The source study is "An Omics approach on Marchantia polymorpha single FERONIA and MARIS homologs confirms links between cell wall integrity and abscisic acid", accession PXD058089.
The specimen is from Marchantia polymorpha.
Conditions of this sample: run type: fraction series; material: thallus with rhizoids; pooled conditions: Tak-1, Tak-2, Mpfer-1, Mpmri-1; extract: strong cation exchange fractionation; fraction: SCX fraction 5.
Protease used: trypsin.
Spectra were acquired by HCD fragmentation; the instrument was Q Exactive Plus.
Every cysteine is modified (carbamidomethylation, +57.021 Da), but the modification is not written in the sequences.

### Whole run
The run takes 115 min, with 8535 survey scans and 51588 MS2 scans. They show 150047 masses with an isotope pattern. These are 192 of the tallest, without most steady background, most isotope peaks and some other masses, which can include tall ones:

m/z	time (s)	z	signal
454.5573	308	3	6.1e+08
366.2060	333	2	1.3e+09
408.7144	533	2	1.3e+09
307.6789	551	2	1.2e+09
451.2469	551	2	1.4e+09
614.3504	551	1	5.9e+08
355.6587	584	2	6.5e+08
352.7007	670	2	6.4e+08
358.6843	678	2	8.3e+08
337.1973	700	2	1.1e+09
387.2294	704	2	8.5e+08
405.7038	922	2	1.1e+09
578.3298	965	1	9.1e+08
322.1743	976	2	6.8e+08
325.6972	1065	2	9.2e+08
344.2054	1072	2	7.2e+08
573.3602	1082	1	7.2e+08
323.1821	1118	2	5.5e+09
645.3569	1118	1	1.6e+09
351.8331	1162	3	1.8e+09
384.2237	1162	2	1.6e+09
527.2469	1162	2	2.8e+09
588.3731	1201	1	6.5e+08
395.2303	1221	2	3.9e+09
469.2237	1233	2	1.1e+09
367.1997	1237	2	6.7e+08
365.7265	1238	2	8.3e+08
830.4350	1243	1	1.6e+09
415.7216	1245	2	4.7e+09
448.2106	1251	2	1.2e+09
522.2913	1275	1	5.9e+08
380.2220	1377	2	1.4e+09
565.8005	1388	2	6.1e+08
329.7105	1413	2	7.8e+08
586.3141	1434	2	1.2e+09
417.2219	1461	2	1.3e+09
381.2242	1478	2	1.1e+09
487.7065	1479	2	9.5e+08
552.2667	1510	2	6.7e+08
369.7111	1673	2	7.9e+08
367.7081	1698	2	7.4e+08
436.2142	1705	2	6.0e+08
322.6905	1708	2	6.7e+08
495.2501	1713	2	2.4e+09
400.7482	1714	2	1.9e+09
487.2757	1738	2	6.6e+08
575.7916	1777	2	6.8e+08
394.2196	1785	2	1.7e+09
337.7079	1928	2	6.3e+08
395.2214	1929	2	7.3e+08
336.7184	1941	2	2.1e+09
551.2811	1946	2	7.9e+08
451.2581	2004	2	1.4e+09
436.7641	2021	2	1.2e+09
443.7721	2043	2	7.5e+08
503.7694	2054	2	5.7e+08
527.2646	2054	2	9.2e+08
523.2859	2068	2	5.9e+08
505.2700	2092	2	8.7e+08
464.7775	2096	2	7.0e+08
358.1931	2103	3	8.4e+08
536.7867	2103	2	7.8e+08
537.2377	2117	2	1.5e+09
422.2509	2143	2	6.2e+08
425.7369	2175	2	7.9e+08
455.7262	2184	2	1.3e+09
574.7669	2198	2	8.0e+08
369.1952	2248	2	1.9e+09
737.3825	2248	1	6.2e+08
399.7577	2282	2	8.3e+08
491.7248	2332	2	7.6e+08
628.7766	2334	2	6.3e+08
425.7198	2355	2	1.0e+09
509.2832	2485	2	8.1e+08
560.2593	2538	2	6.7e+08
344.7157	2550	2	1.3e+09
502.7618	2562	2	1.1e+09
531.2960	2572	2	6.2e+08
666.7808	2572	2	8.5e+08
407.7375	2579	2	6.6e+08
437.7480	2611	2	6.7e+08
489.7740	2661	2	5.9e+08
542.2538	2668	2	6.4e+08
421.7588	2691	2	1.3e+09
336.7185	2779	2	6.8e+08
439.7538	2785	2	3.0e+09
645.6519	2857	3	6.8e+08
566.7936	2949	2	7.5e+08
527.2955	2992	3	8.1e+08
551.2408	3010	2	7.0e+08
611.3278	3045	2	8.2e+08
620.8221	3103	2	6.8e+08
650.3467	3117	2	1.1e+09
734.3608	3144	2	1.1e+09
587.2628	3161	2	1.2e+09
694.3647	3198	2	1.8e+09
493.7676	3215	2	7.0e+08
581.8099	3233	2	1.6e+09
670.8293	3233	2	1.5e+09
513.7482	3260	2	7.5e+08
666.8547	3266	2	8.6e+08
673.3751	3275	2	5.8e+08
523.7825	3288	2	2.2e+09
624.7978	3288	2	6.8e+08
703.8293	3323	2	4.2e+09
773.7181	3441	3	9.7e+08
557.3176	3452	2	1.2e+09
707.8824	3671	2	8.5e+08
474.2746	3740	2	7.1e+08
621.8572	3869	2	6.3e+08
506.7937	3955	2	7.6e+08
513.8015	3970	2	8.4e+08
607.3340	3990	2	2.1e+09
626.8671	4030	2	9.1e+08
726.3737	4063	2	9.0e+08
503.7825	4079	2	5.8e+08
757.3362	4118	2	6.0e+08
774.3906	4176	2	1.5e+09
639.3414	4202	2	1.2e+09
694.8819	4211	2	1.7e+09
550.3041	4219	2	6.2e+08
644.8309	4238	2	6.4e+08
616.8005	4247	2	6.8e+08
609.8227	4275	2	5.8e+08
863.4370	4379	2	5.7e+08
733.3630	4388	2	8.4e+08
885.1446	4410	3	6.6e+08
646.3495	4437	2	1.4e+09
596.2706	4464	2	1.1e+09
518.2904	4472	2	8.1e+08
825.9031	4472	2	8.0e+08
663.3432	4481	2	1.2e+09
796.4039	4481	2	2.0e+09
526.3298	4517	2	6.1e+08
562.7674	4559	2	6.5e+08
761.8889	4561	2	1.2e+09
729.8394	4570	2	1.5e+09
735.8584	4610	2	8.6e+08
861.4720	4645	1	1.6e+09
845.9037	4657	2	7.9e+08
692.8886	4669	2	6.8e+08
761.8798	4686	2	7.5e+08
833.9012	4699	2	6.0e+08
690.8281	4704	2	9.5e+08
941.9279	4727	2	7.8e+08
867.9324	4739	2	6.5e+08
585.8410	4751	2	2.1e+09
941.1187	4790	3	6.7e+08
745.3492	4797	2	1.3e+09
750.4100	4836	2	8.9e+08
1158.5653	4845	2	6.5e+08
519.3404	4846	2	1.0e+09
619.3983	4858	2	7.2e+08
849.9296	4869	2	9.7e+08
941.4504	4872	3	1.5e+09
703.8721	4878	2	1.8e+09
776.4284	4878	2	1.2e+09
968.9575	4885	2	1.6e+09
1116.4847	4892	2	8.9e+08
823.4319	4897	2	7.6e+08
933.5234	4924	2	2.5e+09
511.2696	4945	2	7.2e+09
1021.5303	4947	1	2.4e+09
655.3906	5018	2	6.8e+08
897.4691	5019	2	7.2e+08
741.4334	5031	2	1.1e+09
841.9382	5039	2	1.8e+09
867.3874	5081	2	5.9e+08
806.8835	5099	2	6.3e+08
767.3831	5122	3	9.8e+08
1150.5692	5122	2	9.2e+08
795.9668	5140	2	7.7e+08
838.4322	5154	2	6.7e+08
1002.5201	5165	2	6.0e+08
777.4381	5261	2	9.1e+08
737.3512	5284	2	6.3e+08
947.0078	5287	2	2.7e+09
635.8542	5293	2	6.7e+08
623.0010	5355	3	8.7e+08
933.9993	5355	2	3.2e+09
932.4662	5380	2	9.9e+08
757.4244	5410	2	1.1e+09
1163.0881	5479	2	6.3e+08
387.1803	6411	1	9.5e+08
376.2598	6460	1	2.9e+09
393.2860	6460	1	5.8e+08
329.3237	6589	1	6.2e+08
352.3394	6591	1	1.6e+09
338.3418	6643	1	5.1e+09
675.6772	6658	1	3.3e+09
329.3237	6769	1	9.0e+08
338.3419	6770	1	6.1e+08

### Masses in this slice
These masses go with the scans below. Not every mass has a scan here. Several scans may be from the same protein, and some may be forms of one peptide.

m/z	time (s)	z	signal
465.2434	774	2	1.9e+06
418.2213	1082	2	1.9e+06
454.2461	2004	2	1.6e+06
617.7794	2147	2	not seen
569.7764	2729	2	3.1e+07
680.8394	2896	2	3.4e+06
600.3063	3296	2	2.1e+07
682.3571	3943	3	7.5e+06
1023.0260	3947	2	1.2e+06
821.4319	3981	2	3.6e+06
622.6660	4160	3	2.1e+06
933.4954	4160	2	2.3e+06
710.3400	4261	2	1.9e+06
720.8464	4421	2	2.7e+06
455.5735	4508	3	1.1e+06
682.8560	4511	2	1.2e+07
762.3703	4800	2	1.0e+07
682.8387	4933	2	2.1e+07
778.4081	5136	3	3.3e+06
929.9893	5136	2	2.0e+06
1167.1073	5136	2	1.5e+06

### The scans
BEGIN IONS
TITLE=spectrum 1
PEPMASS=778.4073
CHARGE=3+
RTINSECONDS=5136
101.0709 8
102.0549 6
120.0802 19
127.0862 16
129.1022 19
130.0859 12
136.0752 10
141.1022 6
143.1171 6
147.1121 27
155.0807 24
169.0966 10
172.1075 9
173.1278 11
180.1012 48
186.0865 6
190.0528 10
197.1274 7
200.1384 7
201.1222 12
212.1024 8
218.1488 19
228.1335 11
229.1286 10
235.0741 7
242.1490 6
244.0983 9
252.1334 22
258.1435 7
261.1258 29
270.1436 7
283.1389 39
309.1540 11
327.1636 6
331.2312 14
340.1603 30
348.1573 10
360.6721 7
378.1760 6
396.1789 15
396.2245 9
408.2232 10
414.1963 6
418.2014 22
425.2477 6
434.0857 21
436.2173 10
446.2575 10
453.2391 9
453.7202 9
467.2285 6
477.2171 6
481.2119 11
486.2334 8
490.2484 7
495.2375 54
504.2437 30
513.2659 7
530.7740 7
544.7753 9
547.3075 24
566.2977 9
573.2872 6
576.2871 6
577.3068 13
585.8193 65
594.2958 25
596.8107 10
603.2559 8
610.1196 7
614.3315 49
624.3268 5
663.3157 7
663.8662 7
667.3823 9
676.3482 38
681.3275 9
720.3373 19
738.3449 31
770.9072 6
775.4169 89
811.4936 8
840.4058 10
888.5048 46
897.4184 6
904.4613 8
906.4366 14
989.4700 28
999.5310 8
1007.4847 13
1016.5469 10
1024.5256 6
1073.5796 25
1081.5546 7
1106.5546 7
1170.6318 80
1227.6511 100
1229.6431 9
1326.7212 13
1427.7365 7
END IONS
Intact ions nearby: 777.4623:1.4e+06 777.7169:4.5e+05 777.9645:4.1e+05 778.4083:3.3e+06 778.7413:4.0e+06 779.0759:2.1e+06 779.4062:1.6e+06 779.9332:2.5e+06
Peptide: IM(+15.99)SFVSGPATVGPGQIVETDLAK 0.99
From: Protein transport protein SEC23 (AXG93_2884s1070, A0A176WLJ7)
Assignments: {"y1": 147.1121, "y2": 218.1488, "y3": 331.2312, "y4": 446.2575, "y5": 547.3075, "y6": 676.3482, "y7": 775.4169, "y8": 888.5048, "y9": 1016.5469, "y10": 1073.5796, "y11": 1170.6318, "y11^2": 585.8193, "y12": 1227.6511, "y12^2": 614.3315, "y13": 1326.7212, "y13^2": 663.8662, "b2": 261.1258, "b3": 348.1573, "b5": 594.2958, "b6": 681.3275, "b7": 738.3449, "b9": 906.4366, "b10": 1007.4847, "b11": 1106.5546, "y1-H2O": 129.1022, "y1-NH3": 130.0859, "y2-H2O": 200.1384, "y2-NH3": 201.1222, "y9-NH3": 999.5310, "y11-NH3^2": 577.3068, "b2-CH4SO": 197.1274, "b4-H2O": 477.2171, "b5-H2O": 576.2871, "b6-H2O": 663.3157, "b7-H2O": 720.3373, "b10-H2O": 989.4700, "a5": 566.2977, "internal-GP-CO": 127.0862, "internal-PA-CO": 141.1022, "internal-GP": 155.0807, "internal-PA": 169.0966, "internal-GQ": 186.0865, "internal-GPG": 212.1024, "internal-M(+15.99)S": 235.0741, "internal-QI": 242.1490, "internal-PAT-H2O": 252.1334, "internal-TVG": 258.1435, "internal-PAT": 270.1436, "internal-PGQ": 283.1389, "internal-GPAT": 327.1636, "internal-GPGQ": 340.1603, "internal-PGQI": 396.2245, "internal-M(+15.99)SFV": 481.2119, "imm Q": 101.0709, "imm E": 102.0549, "imm F": 120.0802}

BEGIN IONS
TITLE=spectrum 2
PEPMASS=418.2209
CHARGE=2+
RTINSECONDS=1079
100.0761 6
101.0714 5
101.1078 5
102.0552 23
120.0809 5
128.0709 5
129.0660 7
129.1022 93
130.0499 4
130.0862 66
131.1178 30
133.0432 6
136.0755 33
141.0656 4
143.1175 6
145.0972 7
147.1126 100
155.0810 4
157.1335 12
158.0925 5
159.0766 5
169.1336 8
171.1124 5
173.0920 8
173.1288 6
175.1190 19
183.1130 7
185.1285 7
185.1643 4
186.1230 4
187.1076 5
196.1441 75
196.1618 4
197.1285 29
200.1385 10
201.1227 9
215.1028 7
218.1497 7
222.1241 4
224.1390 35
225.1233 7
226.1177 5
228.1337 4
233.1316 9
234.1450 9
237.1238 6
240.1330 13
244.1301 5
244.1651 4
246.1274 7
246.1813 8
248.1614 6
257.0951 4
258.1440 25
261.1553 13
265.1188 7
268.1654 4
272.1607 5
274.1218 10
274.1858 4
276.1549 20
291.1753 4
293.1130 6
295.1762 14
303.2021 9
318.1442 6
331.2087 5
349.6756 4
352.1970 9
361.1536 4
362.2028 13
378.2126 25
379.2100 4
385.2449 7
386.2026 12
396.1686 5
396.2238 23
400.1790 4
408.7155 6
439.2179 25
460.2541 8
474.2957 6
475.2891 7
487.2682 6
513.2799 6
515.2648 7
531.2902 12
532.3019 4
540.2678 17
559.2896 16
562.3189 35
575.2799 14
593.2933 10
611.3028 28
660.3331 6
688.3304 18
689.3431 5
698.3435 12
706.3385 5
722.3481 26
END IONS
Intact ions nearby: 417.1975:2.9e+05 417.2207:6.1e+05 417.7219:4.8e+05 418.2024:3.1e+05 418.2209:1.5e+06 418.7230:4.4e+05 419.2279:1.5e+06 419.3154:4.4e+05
Peptide: LCSLTNK 0.99
From: Protein transport protein SEC23 (AXG93_2884s1070, A0A176WLJ7)
Assignments: {"y1": 147.1126, "y2": 261.1553, "y3": 362.2028, "y4": 475.2891, "y5": 562.3189, "y6": 722.3481, "b2": 274.1218, "b3": 361.1536, "b5": 575.2799, "y1-H2O": 129.1022, "y1-NH3": 130.0862, "y2-NH3": 244.1301, "a2": 246.1274, "imm K": 101.1078, "imm C(cam)": 133.0432}

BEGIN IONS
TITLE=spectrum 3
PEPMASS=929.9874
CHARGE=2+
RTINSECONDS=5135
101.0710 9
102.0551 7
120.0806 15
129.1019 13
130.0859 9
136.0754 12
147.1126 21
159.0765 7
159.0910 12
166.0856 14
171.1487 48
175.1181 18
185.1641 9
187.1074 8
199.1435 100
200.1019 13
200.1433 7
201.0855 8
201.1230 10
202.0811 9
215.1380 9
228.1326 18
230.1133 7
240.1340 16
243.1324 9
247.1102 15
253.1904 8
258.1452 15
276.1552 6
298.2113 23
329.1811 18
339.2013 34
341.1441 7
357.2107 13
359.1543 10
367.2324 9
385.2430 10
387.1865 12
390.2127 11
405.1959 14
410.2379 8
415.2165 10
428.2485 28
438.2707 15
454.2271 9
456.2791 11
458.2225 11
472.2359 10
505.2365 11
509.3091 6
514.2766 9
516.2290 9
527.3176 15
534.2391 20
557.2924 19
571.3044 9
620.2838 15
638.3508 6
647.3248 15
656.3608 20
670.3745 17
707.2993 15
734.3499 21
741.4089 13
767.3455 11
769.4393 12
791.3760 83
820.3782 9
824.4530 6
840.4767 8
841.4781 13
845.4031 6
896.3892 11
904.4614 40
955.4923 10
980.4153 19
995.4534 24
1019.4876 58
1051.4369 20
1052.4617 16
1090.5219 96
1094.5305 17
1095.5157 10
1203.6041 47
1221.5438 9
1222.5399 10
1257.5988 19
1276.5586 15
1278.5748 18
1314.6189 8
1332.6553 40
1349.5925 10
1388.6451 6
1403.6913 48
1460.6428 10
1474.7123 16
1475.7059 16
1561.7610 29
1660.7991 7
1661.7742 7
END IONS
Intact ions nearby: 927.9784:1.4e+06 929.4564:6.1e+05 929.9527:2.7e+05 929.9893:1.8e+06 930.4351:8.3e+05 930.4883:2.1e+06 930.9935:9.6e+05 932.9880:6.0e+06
Peptide: VVVSAAELADIGSLEEEK 0.99
From: G-patch domain-containing protein (AXG93_115s1430, A0A176W6V7)
Assignments: {"y1": 147.1126, "y2": 276.1552, "y3": 405.1959, "y4": 534.2391, "y5": 647.3248, "y6": 734.3499, "y7": 791.3760, "y8": 904.4614, "y9": 1019.4876, "y10": 1090.5219, "y11": 1203.6041, "y12": 1332.6553, "y13": 1403.6913, "y14": 1474.7123, "y15": 1561.7610, "y16": 1660.7991, "b2": 199.1435, "b3": 298.2113, "b4": 385.2430, "b5": 456.2791, "b6": 527.3176, "b7": 656.3608, "b8": 769.4393, "b9": 840.4767, "b10": 955.4923, "y1-H2O": 129.1019, "y1-NH3": 130.0859, "y2-H2O": 258.1452, "y3-H2O": 387.1865, "y4-H2O": 516.2290, "b4-H2O": 367.2324, "b5-H2O": 438.2707, "b6-H2O": 509.3091, "b7-H2O": 638.3508, "a2": 171.1487, "internal-SA": 159.0765, "internal-VS": 187.1074, "internal-AE": 201.0855, "internal-SL": 201.1230, "internal-EL-CO": 215.1380, "internal-SAA": 230.1133, "internal-EL": 243.1324, "internal-VSAA": 329.1811, "internal-VVSA": 357.2107, "internal-SAAE": 359.1543, "imm E": 102.0551, "y14+i": 1475.7059}

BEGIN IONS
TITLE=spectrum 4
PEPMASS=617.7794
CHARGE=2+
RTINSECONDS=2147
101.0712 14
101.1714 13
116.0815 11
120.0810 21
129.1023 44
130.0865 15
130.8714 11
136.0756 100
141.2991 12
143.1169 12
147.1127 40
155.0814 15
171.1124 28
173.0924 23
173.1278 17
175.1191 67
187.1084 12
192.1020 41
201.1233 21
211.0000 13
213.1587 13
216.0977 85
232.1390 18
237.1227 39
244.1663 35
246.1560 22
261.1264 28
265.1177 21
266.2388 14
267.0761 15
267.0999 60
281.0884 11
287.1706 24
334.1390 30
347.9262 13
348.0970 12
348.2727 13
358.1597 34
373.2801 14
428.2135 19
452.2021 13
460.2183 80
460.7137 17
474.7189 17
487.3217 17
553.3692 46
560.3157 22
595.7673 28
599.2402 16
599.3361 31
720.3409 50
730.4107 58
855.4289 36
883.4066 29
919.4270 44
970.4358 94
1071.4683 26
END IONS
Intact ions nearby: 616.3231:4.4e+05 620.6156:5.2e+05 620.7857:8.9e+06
Peptide: YTSYCSNIAR 0.99
From: FACT complex subunit (AXG93_522s1060, A0A176VWB1)
Assignments: {"y1": 175.1191, "y2": 246.1560, "y5": 560.3157, "y6": 720.3409, "y7": 883.4066, "y8": 970.4358, "y9": 1071.4683, "b2": 265.1177, "b3-H2O": 334.1390, "a2": 237.1227, "imm Y": 136.0756}

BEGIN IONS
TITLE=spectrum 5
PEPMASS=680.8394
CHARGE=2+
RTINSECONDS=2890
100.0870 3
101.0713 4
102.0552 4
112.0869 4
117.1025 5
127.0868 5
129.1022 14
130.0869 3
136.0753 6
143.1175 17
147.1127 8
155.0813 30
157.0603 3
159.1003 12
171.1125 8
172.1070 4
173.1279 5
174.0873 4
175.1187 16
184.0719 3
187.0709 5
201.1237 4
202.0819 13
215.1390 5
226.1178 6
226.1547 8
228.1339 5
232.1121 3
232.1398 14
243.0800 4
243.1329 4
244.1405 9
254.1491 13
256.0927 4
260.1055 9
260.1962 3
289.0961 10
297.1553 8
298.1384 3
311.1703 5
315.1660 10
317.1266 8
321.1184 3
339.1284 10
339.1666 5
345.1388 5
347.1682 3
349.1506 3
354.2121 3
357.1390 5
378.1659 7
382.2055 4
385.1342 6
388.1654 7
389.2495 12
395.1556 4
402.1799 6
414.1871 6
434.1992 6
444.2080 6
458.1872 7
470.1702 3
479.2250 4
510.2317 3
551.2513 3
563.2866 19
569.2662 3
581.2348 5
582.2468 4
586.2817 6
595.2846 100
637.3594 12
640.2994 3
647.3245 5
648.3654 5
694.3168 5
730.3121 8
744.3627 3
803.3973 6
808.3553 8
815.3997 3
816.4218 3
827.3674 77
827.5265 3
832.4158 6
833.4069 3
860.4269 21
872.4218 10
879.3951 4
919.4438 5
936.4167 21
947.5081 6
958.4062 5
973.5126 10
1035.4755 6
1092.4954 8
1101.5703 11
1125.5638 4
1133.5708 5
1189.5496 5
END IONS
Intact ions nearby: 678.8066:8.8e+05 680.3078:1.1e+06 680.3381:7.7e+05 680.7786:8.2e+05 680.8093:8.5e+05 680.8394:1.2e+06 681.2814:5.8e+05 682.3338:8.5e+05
Peptide: AVPGVGANLM(+15.99)SGDR picked at isotope +1 0.90
From: SKI-interacting protein SKIP SNW domain-containing protein (AXG93_2587s1430, A0A176WQM2)
Assignments: {"y1": 175.1187, "y3": 347.1682, "y4": 434.1992, "y5": 581.2348, "y6": 694.3168, "y7": 808.3553, "y8": 879.3951, "y9": 936.4167, "y10": 1035.4755, "y11": 1092.4954, "y12": 1189.5496, "y12^2": 595.2846, "b2": 171.1125, "y7-CH4SO": 744.3627, "y8-CH4SO": 815.3997, "y9-CH4SO": 872.4218, "y12-CH4SO": 1125.5638, "y12-CH4SO^2": 563.2866, "y12-H2O^2": 586.2817, "a2": 143.1175, "internal-VGA": 228.1339, "internal-VPG": 254.1491, "internal-PGVG": 311.1703, "internal-PGVGA": 382.2055, "imm R-NH3": 112.0869}

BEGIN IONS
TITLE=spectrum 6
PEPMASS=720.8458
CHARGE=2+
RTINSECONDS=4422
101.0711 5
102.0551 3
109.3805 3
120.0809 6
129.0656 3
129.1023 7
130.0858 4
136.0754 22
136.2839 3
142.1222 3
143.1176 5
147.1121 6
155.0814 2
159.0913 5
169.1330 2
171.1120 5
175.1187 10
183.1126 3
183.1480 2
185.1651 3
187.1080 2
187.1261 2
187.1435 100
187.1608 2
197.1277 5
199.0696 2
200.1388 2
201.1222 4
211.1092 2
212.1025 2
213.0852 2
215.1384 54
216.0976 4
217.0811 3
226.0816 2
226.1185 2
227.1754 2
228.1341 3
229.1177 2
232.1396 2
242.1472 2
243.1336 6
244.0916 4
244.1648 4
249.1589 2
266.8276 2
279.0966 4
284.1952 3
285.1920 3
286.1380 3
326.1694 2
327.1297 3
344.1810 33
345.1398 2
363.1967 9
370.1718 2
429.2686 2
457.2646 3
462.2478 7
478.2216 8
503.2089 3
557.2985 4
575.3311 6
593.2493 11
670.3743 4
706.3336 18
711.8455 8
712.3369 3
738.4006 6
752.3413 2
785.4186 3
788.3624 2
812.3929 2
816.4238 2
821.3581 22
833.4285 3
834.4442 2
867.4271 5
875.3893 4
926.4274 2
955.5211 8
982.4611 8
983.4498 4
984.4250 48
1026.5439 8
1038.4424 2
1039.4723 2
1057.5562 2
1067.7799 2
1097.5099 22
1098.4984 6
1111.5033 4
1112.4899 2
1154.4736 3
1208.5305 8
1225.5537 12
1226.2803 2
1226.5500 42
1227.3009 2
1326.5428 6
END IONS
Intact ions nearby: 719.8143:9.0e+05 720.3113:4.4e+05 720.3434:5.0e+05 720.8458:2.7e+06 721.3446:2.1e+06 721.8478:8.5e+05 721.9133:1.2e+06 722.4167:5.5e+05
Peptide: TIEIYDIDDSTR 0.99
From: CpSecY (Mp_1g15830, A0AAF6AQL7)
Assignments: {"y1": 175.1187, "y3": 363.1967, "y4": 478.2216, "y5": 593.2493, "y6": 706.3336, "y7": 821.3581, "y8": 984.4250, "y9": 1097.5099, "y10": 1226.5500, "b2": 215.1384, "b3": 344.1810, "b4": 457.2646, "y10-H2O": 1208.5305, "b2-H2O": 197.1277, "b3-H2O": 326.1694, "a2": 187.1435, "a4": 429.2686, "precursor-H2O^2": 711.8455, "precursor-NH3^2": 712.3369, "internal-DI-CO": 201.1222, "internal-DI": 229.1177, "internal-IE": 243.1336, "internal-YD": 279.0966, "imm E": 102.0551, "imm Y": 136.0754}

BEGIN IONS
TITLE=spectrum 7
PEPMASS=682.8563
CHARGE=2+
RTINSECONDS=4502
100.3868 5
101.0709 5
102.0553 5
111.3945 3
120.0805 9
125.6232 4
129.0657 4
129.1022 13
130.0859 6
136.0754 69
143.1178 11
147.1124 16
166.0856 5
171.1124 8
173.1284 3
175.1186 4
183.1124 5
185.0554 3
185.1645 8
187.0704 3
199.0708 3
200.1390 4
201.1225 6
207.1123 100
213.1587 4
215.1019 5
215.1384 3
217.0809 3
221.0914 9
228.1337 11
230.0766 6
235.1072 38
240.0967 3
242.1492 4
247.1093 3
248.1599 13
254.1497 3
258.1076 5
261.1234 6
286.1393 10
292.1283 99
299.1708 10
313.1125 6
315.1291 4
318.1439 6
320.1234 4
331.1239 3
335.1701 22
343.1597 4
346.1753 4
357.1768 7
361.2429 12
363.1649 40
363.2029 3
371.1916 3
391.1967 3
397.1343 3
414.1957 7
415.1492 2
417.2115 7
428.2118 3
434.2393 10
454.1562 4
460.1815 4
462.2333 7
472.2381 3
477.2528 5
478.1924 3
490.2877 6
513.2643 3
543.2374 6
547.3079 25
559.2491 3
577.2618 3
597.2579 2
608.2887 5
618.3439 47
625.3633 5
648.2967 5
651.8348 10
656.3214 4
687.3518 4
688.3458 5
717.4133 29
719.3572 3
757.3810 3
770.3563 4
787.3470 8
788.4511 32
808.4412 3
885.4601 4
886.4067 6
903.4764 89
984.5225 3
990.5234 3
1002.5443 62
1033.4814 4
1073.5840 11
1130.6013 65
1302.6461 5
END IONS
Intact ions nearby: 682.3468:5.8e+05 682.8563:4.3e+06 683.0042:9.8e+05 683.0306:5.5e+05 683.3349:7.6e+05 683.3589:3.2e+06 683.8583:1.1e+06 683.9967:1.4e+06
Peptide: AYGAVDAVAGELTK 0.99
From: Enoyl reductase (ER) domain-containing protein (AXG93_3545s1310, A0A176VXU2)
Assignments: {"y1": 147.1124, "y2": 248.1599, "y3": 361.2429, "y4": 490.2877, "y5": 547.3079, "y6": 618.3439, "y7": 717.4133, "y8": 788.4511, "y9": 903.4764, "y10": 1002.5443, "y11": 1073.5840, "y12": 1130.6013, "b2": 235.1072, "b3": 292.1283, "b4": 363.1649, "b5": 462.2333, "b6": 577.2618, "b7": 648.2967, "y1-H2O": 129.1022, "y1-NH3": 130.0859, "y9-H2O": 885.4601, "b6-H2O": 559.2491, "a2": 207.1123, "a4": 335.1701, "a5": 434.2393, "internal-GA-CO": 101.0709, "internal-GA": 129.0657, "internal-AV-CO": 143.1178, "internal-AV": 171.1124, "internal-DA": 187.0704, "internal-VD": 215.1019, "internal-LT": 215.1384, "internal-YG": 221.0914, "internal-GAV": 228.1337, "internal-AGE-H2O": 240.0967, "internal-AVA": 242.1492, "internal-AGE": 258.1076, "internal-AVD": 286.1393, "internal-AVAG": 299.1708, "internal-GAVD": 343.1597, "internal-AVDA": 357.1768, "internal-AGEL": 371.1916, "internal-YGAV": 391.1967, "imm E": 102.0553, "imm Y": 136.0754}

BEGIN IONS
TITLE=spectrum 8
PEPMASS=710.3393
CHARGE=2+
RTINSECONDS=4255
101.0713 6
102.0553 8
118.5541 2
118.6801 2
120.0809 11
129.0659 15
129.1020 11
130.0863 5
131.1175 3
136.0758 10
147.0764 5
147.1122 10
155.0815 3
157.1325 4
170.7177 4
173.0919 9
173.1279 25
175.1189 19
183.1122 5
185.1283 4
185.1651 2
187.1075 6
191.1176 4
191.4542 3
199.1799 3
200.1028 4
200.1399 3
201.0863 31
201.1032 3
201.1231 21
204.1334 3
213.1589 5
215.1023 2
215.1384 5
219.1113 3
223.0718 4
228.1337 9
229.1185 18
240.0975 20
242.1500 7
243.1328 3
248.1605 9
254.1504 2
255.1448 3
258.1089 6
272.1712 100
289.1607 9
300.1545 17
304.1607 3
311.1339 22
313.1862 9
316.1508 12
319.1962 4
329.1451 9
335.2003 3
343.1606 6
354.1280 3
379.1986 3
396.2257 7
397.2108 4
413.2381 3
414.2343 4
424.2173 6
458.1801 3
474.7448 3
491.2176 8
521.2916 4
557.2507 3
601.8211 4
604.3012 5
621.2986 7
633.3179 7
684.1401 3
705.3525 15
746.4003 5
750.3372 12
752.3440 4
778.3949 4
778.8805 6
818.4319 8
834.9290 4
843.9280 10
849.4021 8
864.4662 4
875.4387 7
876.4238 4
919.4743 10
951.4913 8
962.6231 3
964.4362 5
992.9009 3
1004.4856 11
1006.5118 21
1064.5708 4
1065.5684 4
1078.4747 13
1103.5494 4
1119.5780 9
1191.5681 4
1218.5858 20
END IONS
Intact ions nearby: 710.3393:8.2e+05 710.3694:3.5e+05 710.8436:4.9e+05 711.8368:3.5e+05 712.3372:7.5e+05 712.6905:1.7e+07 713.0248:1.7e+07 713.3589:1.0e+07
Peptide: IDINDVEYADPR 0.99
From: Srp40 C-terminal domain-containing protein (Mp_7g14560, A0AAF6BZL0)
Assignments: {"y1": 175.1189, "y2": 272.1712, "y5": 621.2986, "y6": 750.3372, "y7": 849.4021, "y8": 964.4362, "y9": 1078.4747, "y10": 1191.5681, "b2": 229.1185, "y2-NH3": 255.1448, "a2": 201.1231, "internal-DIN": 343.1606, "imm E": 102.0553, "imm Y": 136.0758}
Likely co-fragmented peptide: EQAILQENHLSTEITTATK [z=3] - y1 147.1122, y2 248.1605, b2 258.1089, y3 319.1962, b3 329.1451, y5 521.2916, y8 864.4662

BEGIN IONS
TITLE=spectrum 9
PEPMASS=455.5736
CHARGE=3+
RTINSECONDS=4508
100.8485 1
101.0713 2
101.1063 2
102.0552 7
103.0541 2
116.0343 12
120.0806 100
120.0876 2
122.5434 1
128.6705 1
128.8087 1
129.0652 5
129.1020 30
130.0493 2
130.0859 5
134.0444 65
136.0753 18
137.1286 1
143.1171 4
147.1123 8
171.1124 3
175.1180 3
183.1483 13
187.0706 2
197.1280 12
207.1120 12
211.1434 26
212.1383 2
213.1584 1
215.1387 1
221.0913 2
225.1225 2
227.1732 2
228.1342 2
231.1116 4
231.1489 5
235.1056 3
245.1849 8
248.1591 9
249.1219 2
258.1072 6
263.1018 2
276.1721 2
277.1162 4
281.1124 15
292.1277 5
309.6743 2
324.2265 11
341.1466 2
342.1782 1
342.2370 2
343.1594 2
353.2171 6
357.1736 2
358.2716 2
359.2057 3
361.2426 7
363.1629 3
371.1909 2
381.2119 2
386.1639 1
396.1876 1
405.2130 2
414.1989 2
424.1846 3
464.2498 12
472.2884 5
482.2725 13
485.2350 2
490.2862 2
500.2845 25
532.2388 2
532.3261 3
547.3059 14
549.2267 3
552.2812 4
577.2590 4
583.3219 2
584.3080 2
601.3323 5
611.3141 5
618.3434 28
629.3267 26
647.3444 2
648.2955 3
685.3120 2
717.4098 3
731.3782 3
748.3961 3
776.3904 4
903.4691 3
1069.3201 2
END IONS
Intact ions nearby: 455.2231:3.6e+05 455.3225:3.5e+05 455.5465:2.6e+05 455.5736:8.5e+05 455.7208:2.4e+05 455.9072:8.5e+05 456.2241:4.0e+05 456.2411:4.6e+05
The same neutral mass as scan 7, in a different charge state and at about the same time. Shared peaks include scan 7's y1, y2, y3, y4, y5, y6, y7 and y9.
Peptide: AYGAVDAVAGELTK 0.99
From: Enoyl reductase (ER) domain-containing protein (AXG93_3545s1310, A0A176VXU2)
Assignments: {"y1": 147.1123, "y2": 248.1591, "y3": 361.2426, "y4": 490.2862, "y5": 547.3059, "y6": 618.3434, "y6^2": 309.6743, "y7": 717.4098, "y7^2": 359.2057, "y9": 903.4691, "b2": 235.1056, "b3": 292.1277, "b4": 363.1629, "b6": 577.2590, "b7": 648.2955, "y1-H2O": 129.1020, "y1-NH3": 130.0859, "a2": 207.1120, "internal-GAV": 228.1342, "internal-AGE": 258.1072, "internal-GAVD": 343.1594, "internal-AVDA": 357.1736, "internal-AGEL": 371.1909, "imm K": 101.1063, "imm E": 102.0552, "imm Y": 136.0753}

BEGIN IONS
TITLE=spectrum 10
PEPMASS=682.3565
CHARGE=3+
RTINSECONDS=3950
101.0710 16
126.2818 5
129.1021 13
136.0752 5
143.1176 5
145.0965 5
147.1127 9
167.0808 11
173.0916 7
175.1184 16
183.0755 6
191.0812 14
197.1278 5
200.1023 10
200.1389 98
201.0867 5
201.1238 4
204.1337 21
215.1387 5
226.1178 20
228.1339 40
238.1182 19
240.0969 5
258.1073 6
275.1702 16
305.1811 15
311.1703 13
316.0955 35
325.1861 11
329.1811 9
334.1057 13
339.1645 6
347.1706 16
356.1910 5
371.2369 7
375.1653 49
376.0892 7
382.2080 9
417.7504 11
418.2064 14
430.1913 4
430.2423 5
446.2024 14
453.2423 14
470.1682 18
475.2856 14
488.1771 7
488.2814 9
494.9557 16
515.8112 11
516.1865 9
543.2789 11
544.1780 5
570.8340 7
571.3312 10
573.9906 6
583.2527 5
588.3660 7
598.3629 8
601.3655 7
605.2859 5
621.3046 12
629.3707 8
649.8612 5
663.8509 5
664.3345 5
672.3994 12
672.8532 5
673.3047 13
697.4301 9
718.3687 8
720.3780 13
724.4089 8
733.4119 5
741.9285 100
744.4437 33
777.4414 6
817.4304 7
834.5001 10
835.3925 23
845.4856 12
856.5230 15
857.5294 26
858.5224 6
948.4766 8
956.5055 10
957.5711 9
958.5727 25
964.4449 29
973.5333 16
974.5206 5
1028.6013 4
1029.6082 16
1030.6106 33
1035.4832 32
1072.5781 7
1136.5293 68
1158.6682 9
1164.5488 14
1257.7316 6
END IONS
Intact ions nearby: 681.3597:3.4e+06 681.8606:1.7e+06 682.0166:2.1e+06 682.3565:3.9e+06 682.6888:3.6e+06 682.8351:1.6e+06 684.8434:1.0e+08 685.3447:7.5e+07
Peptide: GDKEISSQQVQEQLGLTGK 0.90
From: Protein transport protein SEC23 (AXG93_2884s1070, A0A176WLJ7)
Assignments: {"y1": 147.1127, "y2": 204.1337, "y3": 305.1811, "y5": 475.2856, "y6": 588.3660, "y9": 973.5333, "b4": 430.1913, "b5": 543.2789, "y1-H2O": 129.1021, "y4-NH3^2": 201.1238, "y9-NH3": 956.5055, "imm Q": 101.0710}

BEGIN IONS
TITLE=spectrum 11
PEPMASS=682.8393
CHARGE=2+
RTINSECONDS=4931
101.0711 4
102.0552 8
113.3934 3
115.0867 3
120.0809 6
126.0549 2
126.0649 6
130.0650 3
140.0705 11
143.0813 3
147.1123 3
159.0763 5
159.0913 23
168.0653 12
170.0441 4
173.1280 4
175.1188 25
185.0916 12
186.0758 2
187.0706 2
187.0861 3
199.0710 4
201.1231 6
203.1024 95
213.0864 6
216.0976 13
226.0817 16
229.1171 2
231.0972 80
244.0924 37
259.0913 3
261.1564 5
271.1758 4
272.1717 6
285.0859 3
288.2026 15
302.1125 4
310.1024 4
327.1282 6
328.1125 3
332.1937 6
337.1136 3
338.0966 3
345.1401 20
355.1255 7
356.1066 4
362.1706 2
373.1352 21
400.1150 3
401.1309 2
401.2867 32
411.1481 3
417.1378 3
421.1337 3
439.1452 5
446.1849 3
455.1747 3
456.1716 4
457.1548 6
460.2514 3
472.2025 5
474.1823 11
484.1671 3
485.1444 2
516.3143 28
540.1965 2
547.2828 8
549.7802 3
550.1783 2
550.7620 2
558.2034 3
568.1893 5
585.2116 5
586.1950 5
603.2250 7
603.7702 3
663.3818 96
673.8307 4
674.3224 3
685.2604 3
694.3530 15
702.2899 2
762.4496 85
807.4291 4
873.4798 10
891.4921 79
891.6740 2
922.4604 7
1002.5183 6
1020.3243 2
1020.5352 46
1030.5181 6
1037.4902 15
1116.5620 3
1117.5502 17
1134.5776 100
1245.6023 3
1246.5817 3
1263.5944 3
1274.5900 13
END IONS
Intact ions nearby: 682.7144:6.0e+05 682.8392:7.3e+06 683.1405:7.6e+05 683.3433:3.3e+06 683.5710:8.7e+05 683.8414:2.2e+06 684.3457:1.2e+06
Peptide: TENEEVFDILR 0.99
From: Protein transport protein SEC23 (AXG93_2884s1070, A0A176WLJ7)
Assignments: {"y1": 175.1188, "y2": 288.2026, "y3": 401.2867, "y4": 516.3143, "y5": 663.3818, "y5^2": 332.1937, "y6": 762.4496, "y7": 891.4921, "y8": 1020.5352, "y9": 1134.5776, "b2": 231.0972, "b3": 345.1401, "b4": 474.1823, "b5": 603.2250, "b6": 702.2899, "y2-NH3": 271.1758, "y7-H2O": 873.4798, "y8-H2O": 1002.5183, "y9-H2O": 1116.5620, "y9-NH3": 1117.5502, "y10-H2O": 1245.6023, "b2-H2O": 213.0864, "b3-H2O": 327.1282, "b3-NH3": 328.1125, "b4-H2O": 456.1716, "b4-NH3": 457.1548, "b5-H2O": 585.2116, "b5-NH3": 586.1950, "b6-NH3": 685.2604, "a2": 203.1024, "a4": 446.1849, "precursor-H2O^2": 673.8307, "precursor-NH3^2": 674.3224, "internal-EV-CO": 201.1231, "internal-EN-CO": 216.0976, "internal-EN-H2O": 226.0817, "internal-EV": 229.1171, "internal-EN": 244.0924, "internal-EE": 259.0913, "internal-ENE-H2O": 355.1255, "internal-VFD": 362.1706, "internal-ENE": 373.1352, "internal-NEEV": 472.2025, "imm E": 102.0552, "imm F": 120.0809}

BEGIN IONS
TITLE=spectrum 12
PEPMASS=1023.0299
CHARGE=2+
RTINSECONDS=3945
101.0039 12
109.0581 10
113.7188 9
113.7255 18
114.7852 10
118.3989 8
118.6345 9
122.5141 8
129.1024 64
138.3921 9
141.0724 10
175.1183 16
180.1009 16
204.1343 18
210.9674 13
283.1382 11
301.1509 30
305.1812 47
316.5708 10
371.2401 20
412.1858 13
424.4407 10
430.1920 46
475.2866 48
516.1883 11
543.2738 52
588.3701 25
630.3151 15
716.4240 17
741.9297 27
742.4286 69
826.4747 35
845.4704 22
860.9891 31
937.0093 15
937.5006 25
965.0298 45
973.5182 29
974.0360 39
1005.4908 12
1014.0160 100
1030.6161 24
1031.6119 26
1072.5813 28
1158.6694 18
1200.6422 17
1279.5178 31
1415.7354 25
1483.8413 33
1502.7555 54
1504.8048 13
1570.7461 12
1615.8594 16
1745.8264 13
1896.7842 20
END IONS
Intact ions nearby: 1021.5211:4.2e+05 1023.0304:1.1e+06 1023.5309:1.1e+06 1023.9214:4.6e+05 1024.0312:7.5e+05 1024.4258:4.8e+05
Same neutral mass as scan 10, in a different charge state and at about the same time. The peaks in common include scan 10's b4, b5, y2, y3, y5, y6 and y9.
Peptide: GDKEISSQQVQEQLGLTGK 0.99
From: Protein transport protein SEC23 (AXG93_2884s1070, A0A176WLJ7)
Assignments: {"y2": 204.1343, "y3": 305.1812, "y5": 475.2866, "y6": 588.3701, "y7": 716.4240, "y8": 845.4704, "y9": 973.5182, "y10": 1072.5813, "y11": 1200.6422, "y13": 1415.7354, "y14": 1502.7555, "y15": 1615.8594, "y17^2": 937.0093, "b3": 301.1509, "b4": 430.1920, "b5": 543.2738, "b6": 630.3151, "b14": 1570.7461, "y1-H2O": 129.1024, "b3-H2O": 283.1382, "b4-H2O": 412.1858, "precursor-H2O^2": 1014.0160}

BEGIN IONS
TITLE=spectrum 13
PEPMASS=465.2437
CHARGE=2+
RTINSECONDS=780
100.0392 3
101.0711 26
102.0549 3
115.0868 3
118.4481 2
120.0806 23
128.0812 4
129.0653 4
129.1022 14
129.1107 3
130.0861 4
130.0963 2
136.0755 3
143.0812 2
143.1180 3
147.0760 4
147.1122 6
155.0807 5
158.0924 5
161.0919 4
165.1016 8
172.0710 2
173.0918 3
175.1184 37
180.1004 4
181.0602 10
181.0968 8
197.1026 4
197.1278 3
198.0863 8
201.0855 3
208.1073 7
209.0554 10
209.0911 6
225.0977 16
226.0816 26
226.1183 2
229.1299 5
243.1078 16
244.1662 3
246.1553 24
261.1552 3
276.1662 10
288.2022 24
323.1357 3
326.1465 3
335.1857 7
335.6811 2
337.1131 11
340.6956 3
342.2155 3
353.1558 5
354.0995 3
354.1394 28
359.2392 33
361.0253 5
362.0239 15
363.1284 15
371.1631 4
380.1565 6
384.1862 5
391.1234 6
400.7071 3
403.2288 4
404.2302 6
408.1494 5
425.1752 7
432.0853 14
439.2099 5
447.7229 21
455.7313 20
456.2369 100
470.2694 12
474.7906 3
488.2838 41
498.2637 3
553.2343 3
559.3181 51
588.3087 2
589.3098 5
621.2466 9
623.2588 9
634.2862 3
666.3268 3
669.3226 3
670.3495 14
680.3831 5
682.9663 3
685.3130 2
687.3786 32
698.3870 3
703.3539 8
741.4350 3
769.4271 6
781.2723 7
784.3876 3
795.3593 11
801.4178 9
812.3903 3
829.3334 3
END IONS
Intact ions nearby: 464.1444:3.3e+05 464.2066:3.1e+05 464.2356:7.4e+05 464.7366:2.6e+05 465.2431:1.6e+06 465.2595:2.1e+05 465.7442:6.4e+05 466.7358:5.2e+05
Peptide: QNQAELAR 0.99
From: FACT complex subunit (AXG93_522s1060, A0A176VWB1)
Assignments: {"y1": 175.1184, "y2": 246.1553, "y3": 359.2392, "y4": 488.2838, "y5": 559.3181, "y6": 687.3786, "y7": 801.4178, "b2": 243.1078, "b3": 371.1631, "y1-NH3": 158.0924, "y2-NH3": 229.1299, "y3-NH3": 342.2155, "y4-H2O": 470.2694, "y6-NH3": 670.3495, "y6-H2O^2": 335.1857, "y6-NH3^2": 335.6811, "y7-NH3": 784.3876, "b2-H2O": 225.0977, "b2-NH3": 226.0816, "b3-H2O": 353.1558, "b3-NH3": 354.1394, "b4-NH3": 425.1752, "b5-H2O": 553.2343, "a1": 101.0711, "precursor-H2O^2": 456.2369, "internal-AE-CO": 173.0918, "internal-AE": 201.0855, "imm E": 102.0549}

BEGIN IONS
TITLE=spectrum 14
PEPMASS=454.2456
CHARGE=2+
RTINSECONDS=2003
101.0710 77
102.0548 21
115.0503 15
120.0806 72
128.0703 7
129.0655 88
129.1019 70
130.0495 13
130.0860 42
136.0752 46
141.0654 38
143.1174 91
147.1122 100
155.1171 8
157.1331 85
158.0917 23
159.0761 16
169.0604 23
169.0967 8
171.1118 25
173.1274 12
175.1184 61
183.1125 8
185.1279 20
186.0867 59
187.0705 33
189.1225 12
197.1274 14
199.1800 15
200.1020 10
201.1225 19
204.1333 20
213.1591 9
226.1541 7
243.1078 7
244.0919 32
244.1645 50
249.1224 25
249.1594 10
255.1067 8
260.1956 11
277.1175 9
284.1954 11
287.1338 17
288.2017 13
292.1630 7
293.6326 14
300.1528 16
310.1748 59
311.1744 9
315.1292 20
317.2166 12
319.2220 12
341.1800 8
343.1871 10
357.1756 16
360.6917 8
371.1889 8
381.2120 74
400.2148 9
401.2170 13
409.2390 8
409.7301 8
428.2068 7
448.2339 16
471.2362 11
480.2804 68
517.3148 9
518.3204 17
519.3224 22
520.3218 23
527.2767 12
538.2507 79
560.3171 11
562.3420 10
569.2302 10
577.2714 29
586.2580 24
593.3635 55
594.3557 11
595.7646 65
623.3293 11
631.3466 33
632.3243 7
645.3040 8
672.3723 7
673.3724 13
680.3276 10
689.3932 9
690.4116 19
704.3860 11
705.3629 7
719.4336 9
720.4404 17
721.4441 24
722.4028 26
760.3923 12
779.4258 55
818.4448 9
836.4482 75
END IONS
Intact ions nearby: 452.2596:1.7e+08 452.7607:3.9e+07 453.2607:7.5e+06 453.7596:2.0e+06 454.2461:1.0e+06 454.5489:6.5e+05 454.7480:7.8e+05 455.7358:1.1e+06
Peptide: AGGEIVAYK 0.90
From: FACT complex subunit (AXG93_522s1060, A0A176VWB1)
Assignments: {"y1": 147.1122, "y2": 310.1748, "y3": 381.2120, "y4": 480.2804, "y5": 593.3635, "y6": 722.4028, "y7": 779.4258, "y8": 836.4482, "b2": 129.0655, "b3": 186.0867, "b4": 315.1292, "b6": 527.2767, "y1-H2O": 129.1019, "y1-NH3": 130.0860, "y2-H2O": 292.1630, "y8-H2O": 818.4448, "a2": 101.0710, "a3": 158.0917, "a4": 287.1338, "internal-GGE": 244.0919, "internal-IVA": 284.1954, "internal-GEI": 300.1528, "internal-GGEI": 357.1756, "imm E": 102.0548, "imm Y": 136.0752}

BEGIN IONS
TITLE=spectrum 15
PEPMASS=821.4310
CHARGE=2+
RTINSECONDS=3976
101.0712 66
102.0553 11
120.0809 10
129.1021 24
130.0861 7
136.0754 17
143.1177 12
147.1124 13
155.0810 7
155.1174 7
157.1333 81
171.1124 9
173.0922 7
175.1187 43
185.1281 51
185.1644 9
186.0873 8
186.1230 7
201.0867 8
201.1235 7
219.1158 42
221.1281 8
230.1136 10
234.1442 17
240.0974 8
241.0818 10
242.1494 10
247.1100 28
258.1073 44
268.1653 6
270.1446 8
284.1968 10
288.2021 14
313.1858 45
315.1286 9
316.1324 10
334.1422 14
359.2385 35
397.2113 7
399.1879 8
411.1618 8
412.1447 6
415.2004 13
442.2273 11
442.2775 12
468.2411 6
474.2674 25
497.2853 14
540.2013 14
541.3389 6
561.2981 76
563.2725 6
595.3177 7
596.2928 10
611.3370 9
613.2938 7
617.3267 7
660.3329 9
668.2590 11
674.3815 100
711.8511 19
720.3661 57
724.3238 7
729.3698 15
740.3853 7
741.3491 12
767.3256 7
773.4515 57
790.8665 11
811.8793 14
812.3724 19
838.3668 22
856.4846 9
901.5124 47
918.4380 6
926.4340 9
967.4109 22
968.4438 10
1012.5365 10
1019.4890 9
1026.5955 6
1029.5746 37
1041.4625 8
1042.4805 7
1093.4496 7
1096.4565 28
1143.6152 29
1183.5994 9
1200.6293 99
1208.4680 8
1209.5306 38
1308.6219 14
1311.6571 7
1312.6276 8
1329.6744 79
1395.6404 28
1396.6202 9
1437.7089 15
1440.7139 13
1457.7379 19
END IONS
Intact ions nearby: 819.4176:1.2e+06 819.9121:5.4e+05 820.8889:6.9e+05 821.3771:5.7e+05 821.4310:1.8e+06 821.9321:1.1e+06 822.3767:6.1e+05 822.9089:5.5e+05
Peptide: AIQEGNQQVLSDALR 0.99
From: Glutamine-dependent NAD(+) synthetase (Mp_6g02650, A0AAF6BMU8)
Assignments: {"y1": 175.1187, "y2": 288.2021, "y3": 359.2385, "y4": 474.2674, "y5": 561.2981, "y6": 674.3815, "y7": 773.4515, "y8": 901.5124, "y9": 1029.5746, "y10": 1143.6152, "y11": 1200.6293, "y12": 1329.6744, "y13": 1457.7379, "y13^2": 729.3698, "b2": 185.1281, "b3": 313.1858, "b4": 442.2273, "b6": 613.2938, "b7": 741.3491, "y9-NH3": 1012.5365, "y11-NH3": 1183.5994, "y12-H2O": 1311.6571, "y13-NH3": 1440.7139, "y13-H2O^2": 720.3661, "b7-NH3": 724.3238, "a2": 157.1333, "internal-LS": 201.1235, "internal-QE-CO": 230.1136, "internal-QE-H2O": 240.0974, "internal-IQ": 242.1494, "internal-QE": 258.1073, "internal-QEG": 315.1286, "imm Q": 101.0712, "imm E": 102.0553}
Likely co-fragmented peptide: M(+15.99)VSVLEEGMSASTER [z=2] - b2 247.1100, b3 334.1422, y8 838.3668, y9 967.4109, y10 1096.4565, y13 1395.6404

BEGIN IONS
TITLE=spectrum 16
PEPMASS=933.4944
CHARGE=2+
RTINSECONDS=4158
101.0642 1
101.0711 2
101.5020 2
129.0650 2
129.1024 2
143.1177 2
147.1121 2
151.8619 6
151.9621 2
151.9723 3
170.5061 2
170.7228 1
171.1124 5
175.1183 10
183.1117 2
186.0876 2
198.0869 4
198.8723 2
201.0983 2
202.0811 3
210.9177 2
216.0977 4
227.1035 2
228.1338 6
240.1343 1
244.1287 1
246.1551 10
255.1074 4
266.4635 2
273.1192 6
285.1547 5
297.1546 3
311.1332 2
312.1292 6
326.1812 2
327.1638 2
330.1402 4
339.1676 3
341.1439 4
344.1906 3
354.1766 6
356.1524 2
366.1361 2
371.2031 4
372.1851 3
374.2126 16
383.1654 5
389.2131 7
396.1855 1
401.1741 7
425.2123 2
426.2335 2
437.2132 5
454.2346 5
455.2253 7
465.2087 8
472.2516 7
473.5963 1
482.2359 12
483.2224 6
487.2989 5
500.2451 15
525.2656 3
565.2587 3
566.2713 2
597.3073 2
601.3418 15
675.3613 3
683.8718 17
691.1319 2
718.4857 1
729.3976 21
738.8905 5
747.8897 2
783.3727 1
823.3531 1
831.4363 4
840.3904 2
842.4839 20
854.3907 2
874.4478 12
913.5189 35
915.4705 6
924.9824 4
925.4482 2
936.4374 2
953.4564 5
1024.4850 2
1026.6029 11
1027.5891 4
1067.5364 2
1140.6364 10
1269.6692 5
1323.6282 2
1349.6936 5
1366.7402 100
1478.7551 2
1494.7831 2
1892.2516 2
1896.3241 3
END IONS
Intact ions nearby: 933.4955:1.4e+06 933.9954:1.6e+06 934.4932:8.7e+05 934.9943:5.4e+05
Peptide: VAGGSQPENLALQNIQAR 0.99
From: Glutamine-dependent NAD(+) synthetase (Mp_6g02650, A0AAF6BMU8)
Assignments: {"y1": 175.1183, "y2": 246.1551, "y3": 374.2126, "y4": 487.2989, "y5": 601.3418, "y6": 729.3976, "y7": 842.4839, "y8": 913.5189, "y9": 1026.6029, "y10": 1140.6364, "y11": 1269.6692, "y12": 1366.7402, "y12^2": 683.8718, "y13": 1494.7831, "b2": 171.1124, "b3": 228.1338, "b4": 285.1547, "b5": 372.1851, "b6": 500.2451, "b9": 840.3904, "b10": 953.4564, "y12-NH3": 1349.6936, "y12-NH3^2": 675.3613, "y13-H2O^2": 738.8905, "b5-H2O": 354.1766, "b6-H2O": 482.2359, "b6-NH3": 483.2224, "b9-NH3": 823.3531, "b10-NH3": 936.4374, "a2": 143.1177, "a5": 344.1906, "a6": 472.2516, "precursor-NH3^2": 924.9824, "internal-AG": 129.0650, "internal-AGG": 186.0876, "internal-SQ-H2O": 198.0869, "internal-GGS": 202.0811, "internal-SQ": 216.0977, "internal-PE": 227.1035, "internal-GSQ-H2O": 255.1074, "internal-GSQ": 273.1192, "internal-GGSQ": 330.1402, "internal-PEN": 341.1439, "internal-PENLA": 525.2656, "imm Q": 101.0711}

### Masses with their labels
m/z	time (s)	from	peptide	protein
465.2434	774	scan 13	QNQAELAR	FACT complex subunit (A0A176VWB1)
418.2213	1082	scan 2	LCSLTNK	Protein transport protein SEC23 (A0A176WLJ7)
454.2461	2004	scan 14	AGGEIVAYK	FACT complex subunit (A0A176VWB1)
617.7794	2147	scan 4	YTSYCSNIAR	FACT complex subunit (A0A176VWB1)
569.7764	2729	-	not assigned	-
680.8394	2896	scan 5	AVPGVGANLM(+15.99)SGDR picked at isotope +1	SKI-interacting protein SKIP SNW domain-containing protein (A0A176WQM2)
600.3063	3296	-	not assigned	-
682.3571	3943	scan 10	GDKEISSQQVQEQLGLTGK	Protein transport protein SEC23 (A0A176WLJ7)
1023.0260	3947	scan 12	GDKEISSQQVQEQLGLTGK	Protein transport protein SEC23 (A0A176WLJ7)
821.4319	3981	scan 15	AIQEGNQQVLSDALR	Glutamine-dependent NAD(+) synthetase (A0AAF6BMU8)
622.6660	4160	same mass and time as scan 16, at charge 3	VAGGSQPENLALQNIQAR	Glutamine-dependent NAD(+) synthetase (A0AAF6BMU8)
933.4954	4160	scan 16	VAGGSQPENLALQNIQAR	Glutamine-dependent NAD(+) synthetase (A0AAF6BMU8)
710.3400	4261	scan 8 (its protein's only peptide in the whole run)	IDINDVEYADPR	Srp40 C-terminal domain-containing protein (A0AAF6BZL0) (rests on one peptide)
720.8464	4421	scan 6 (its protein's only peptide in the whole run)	TIEIYDIDDSTR	CpSecY (A0AAF6AQL7) (rests on one peptide)
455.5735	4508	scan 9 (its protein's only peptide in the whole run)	AYGAVDAVAGELTK	Enoyl reductase (ER) domain-containing protein (A0A176VXU2) (rests on one peptide)
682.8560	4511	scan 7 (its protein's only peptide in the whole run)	AYGAVDAVAGELTK	Enoyl reductase (ER) domain-containing protein (A0A176VXU2) (rests on one peptide)
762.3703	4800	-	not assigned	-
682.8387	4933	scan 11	TENEEVFDILR	Protein transport protein SEC23 (A0A176WLJ7)
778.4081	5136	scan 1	IM(+15.99)SFVSGPATVGPGQIVETDLAK	Protein transport protein SEC23 (A0A176WLJ7)
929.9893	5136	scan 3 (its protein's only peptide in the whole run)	VVVSAAELADIGSLEEEK	G-patch domain-containing protein (A0A176W6V7) (rests on one peptide)
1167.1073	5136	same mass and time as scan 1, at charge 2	IM(+15.99)SFVSGPATVGPGQIVETDLAK	Protein transport protein SEC23 (A0A176WLJ7)

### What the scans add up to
- Scans 1, 2, 10, 11 and 12: 4 peptides of Protein transport protein SEC23 (AXG93_2884s1070, A0A176WLJ7). These scans cover residues 212-230, 305-327, 467-473 and 552-562 of its 779 residues.
- Scans 4, 13 and 14: 3 peptides of FACT complex subunit (AXG93_522s1060, A0A176VWB1). These scans cover residues 353-362, 554-561 and 587-595 of its 1120 residues.
- Scans 15 and 16: 2 peptides of Glutamine-dependent NAD(+) synthetase (Mp_6g02650, A0AAF6BMU8). These scans cover residues 380-394 and 472-489 of its 737 residues.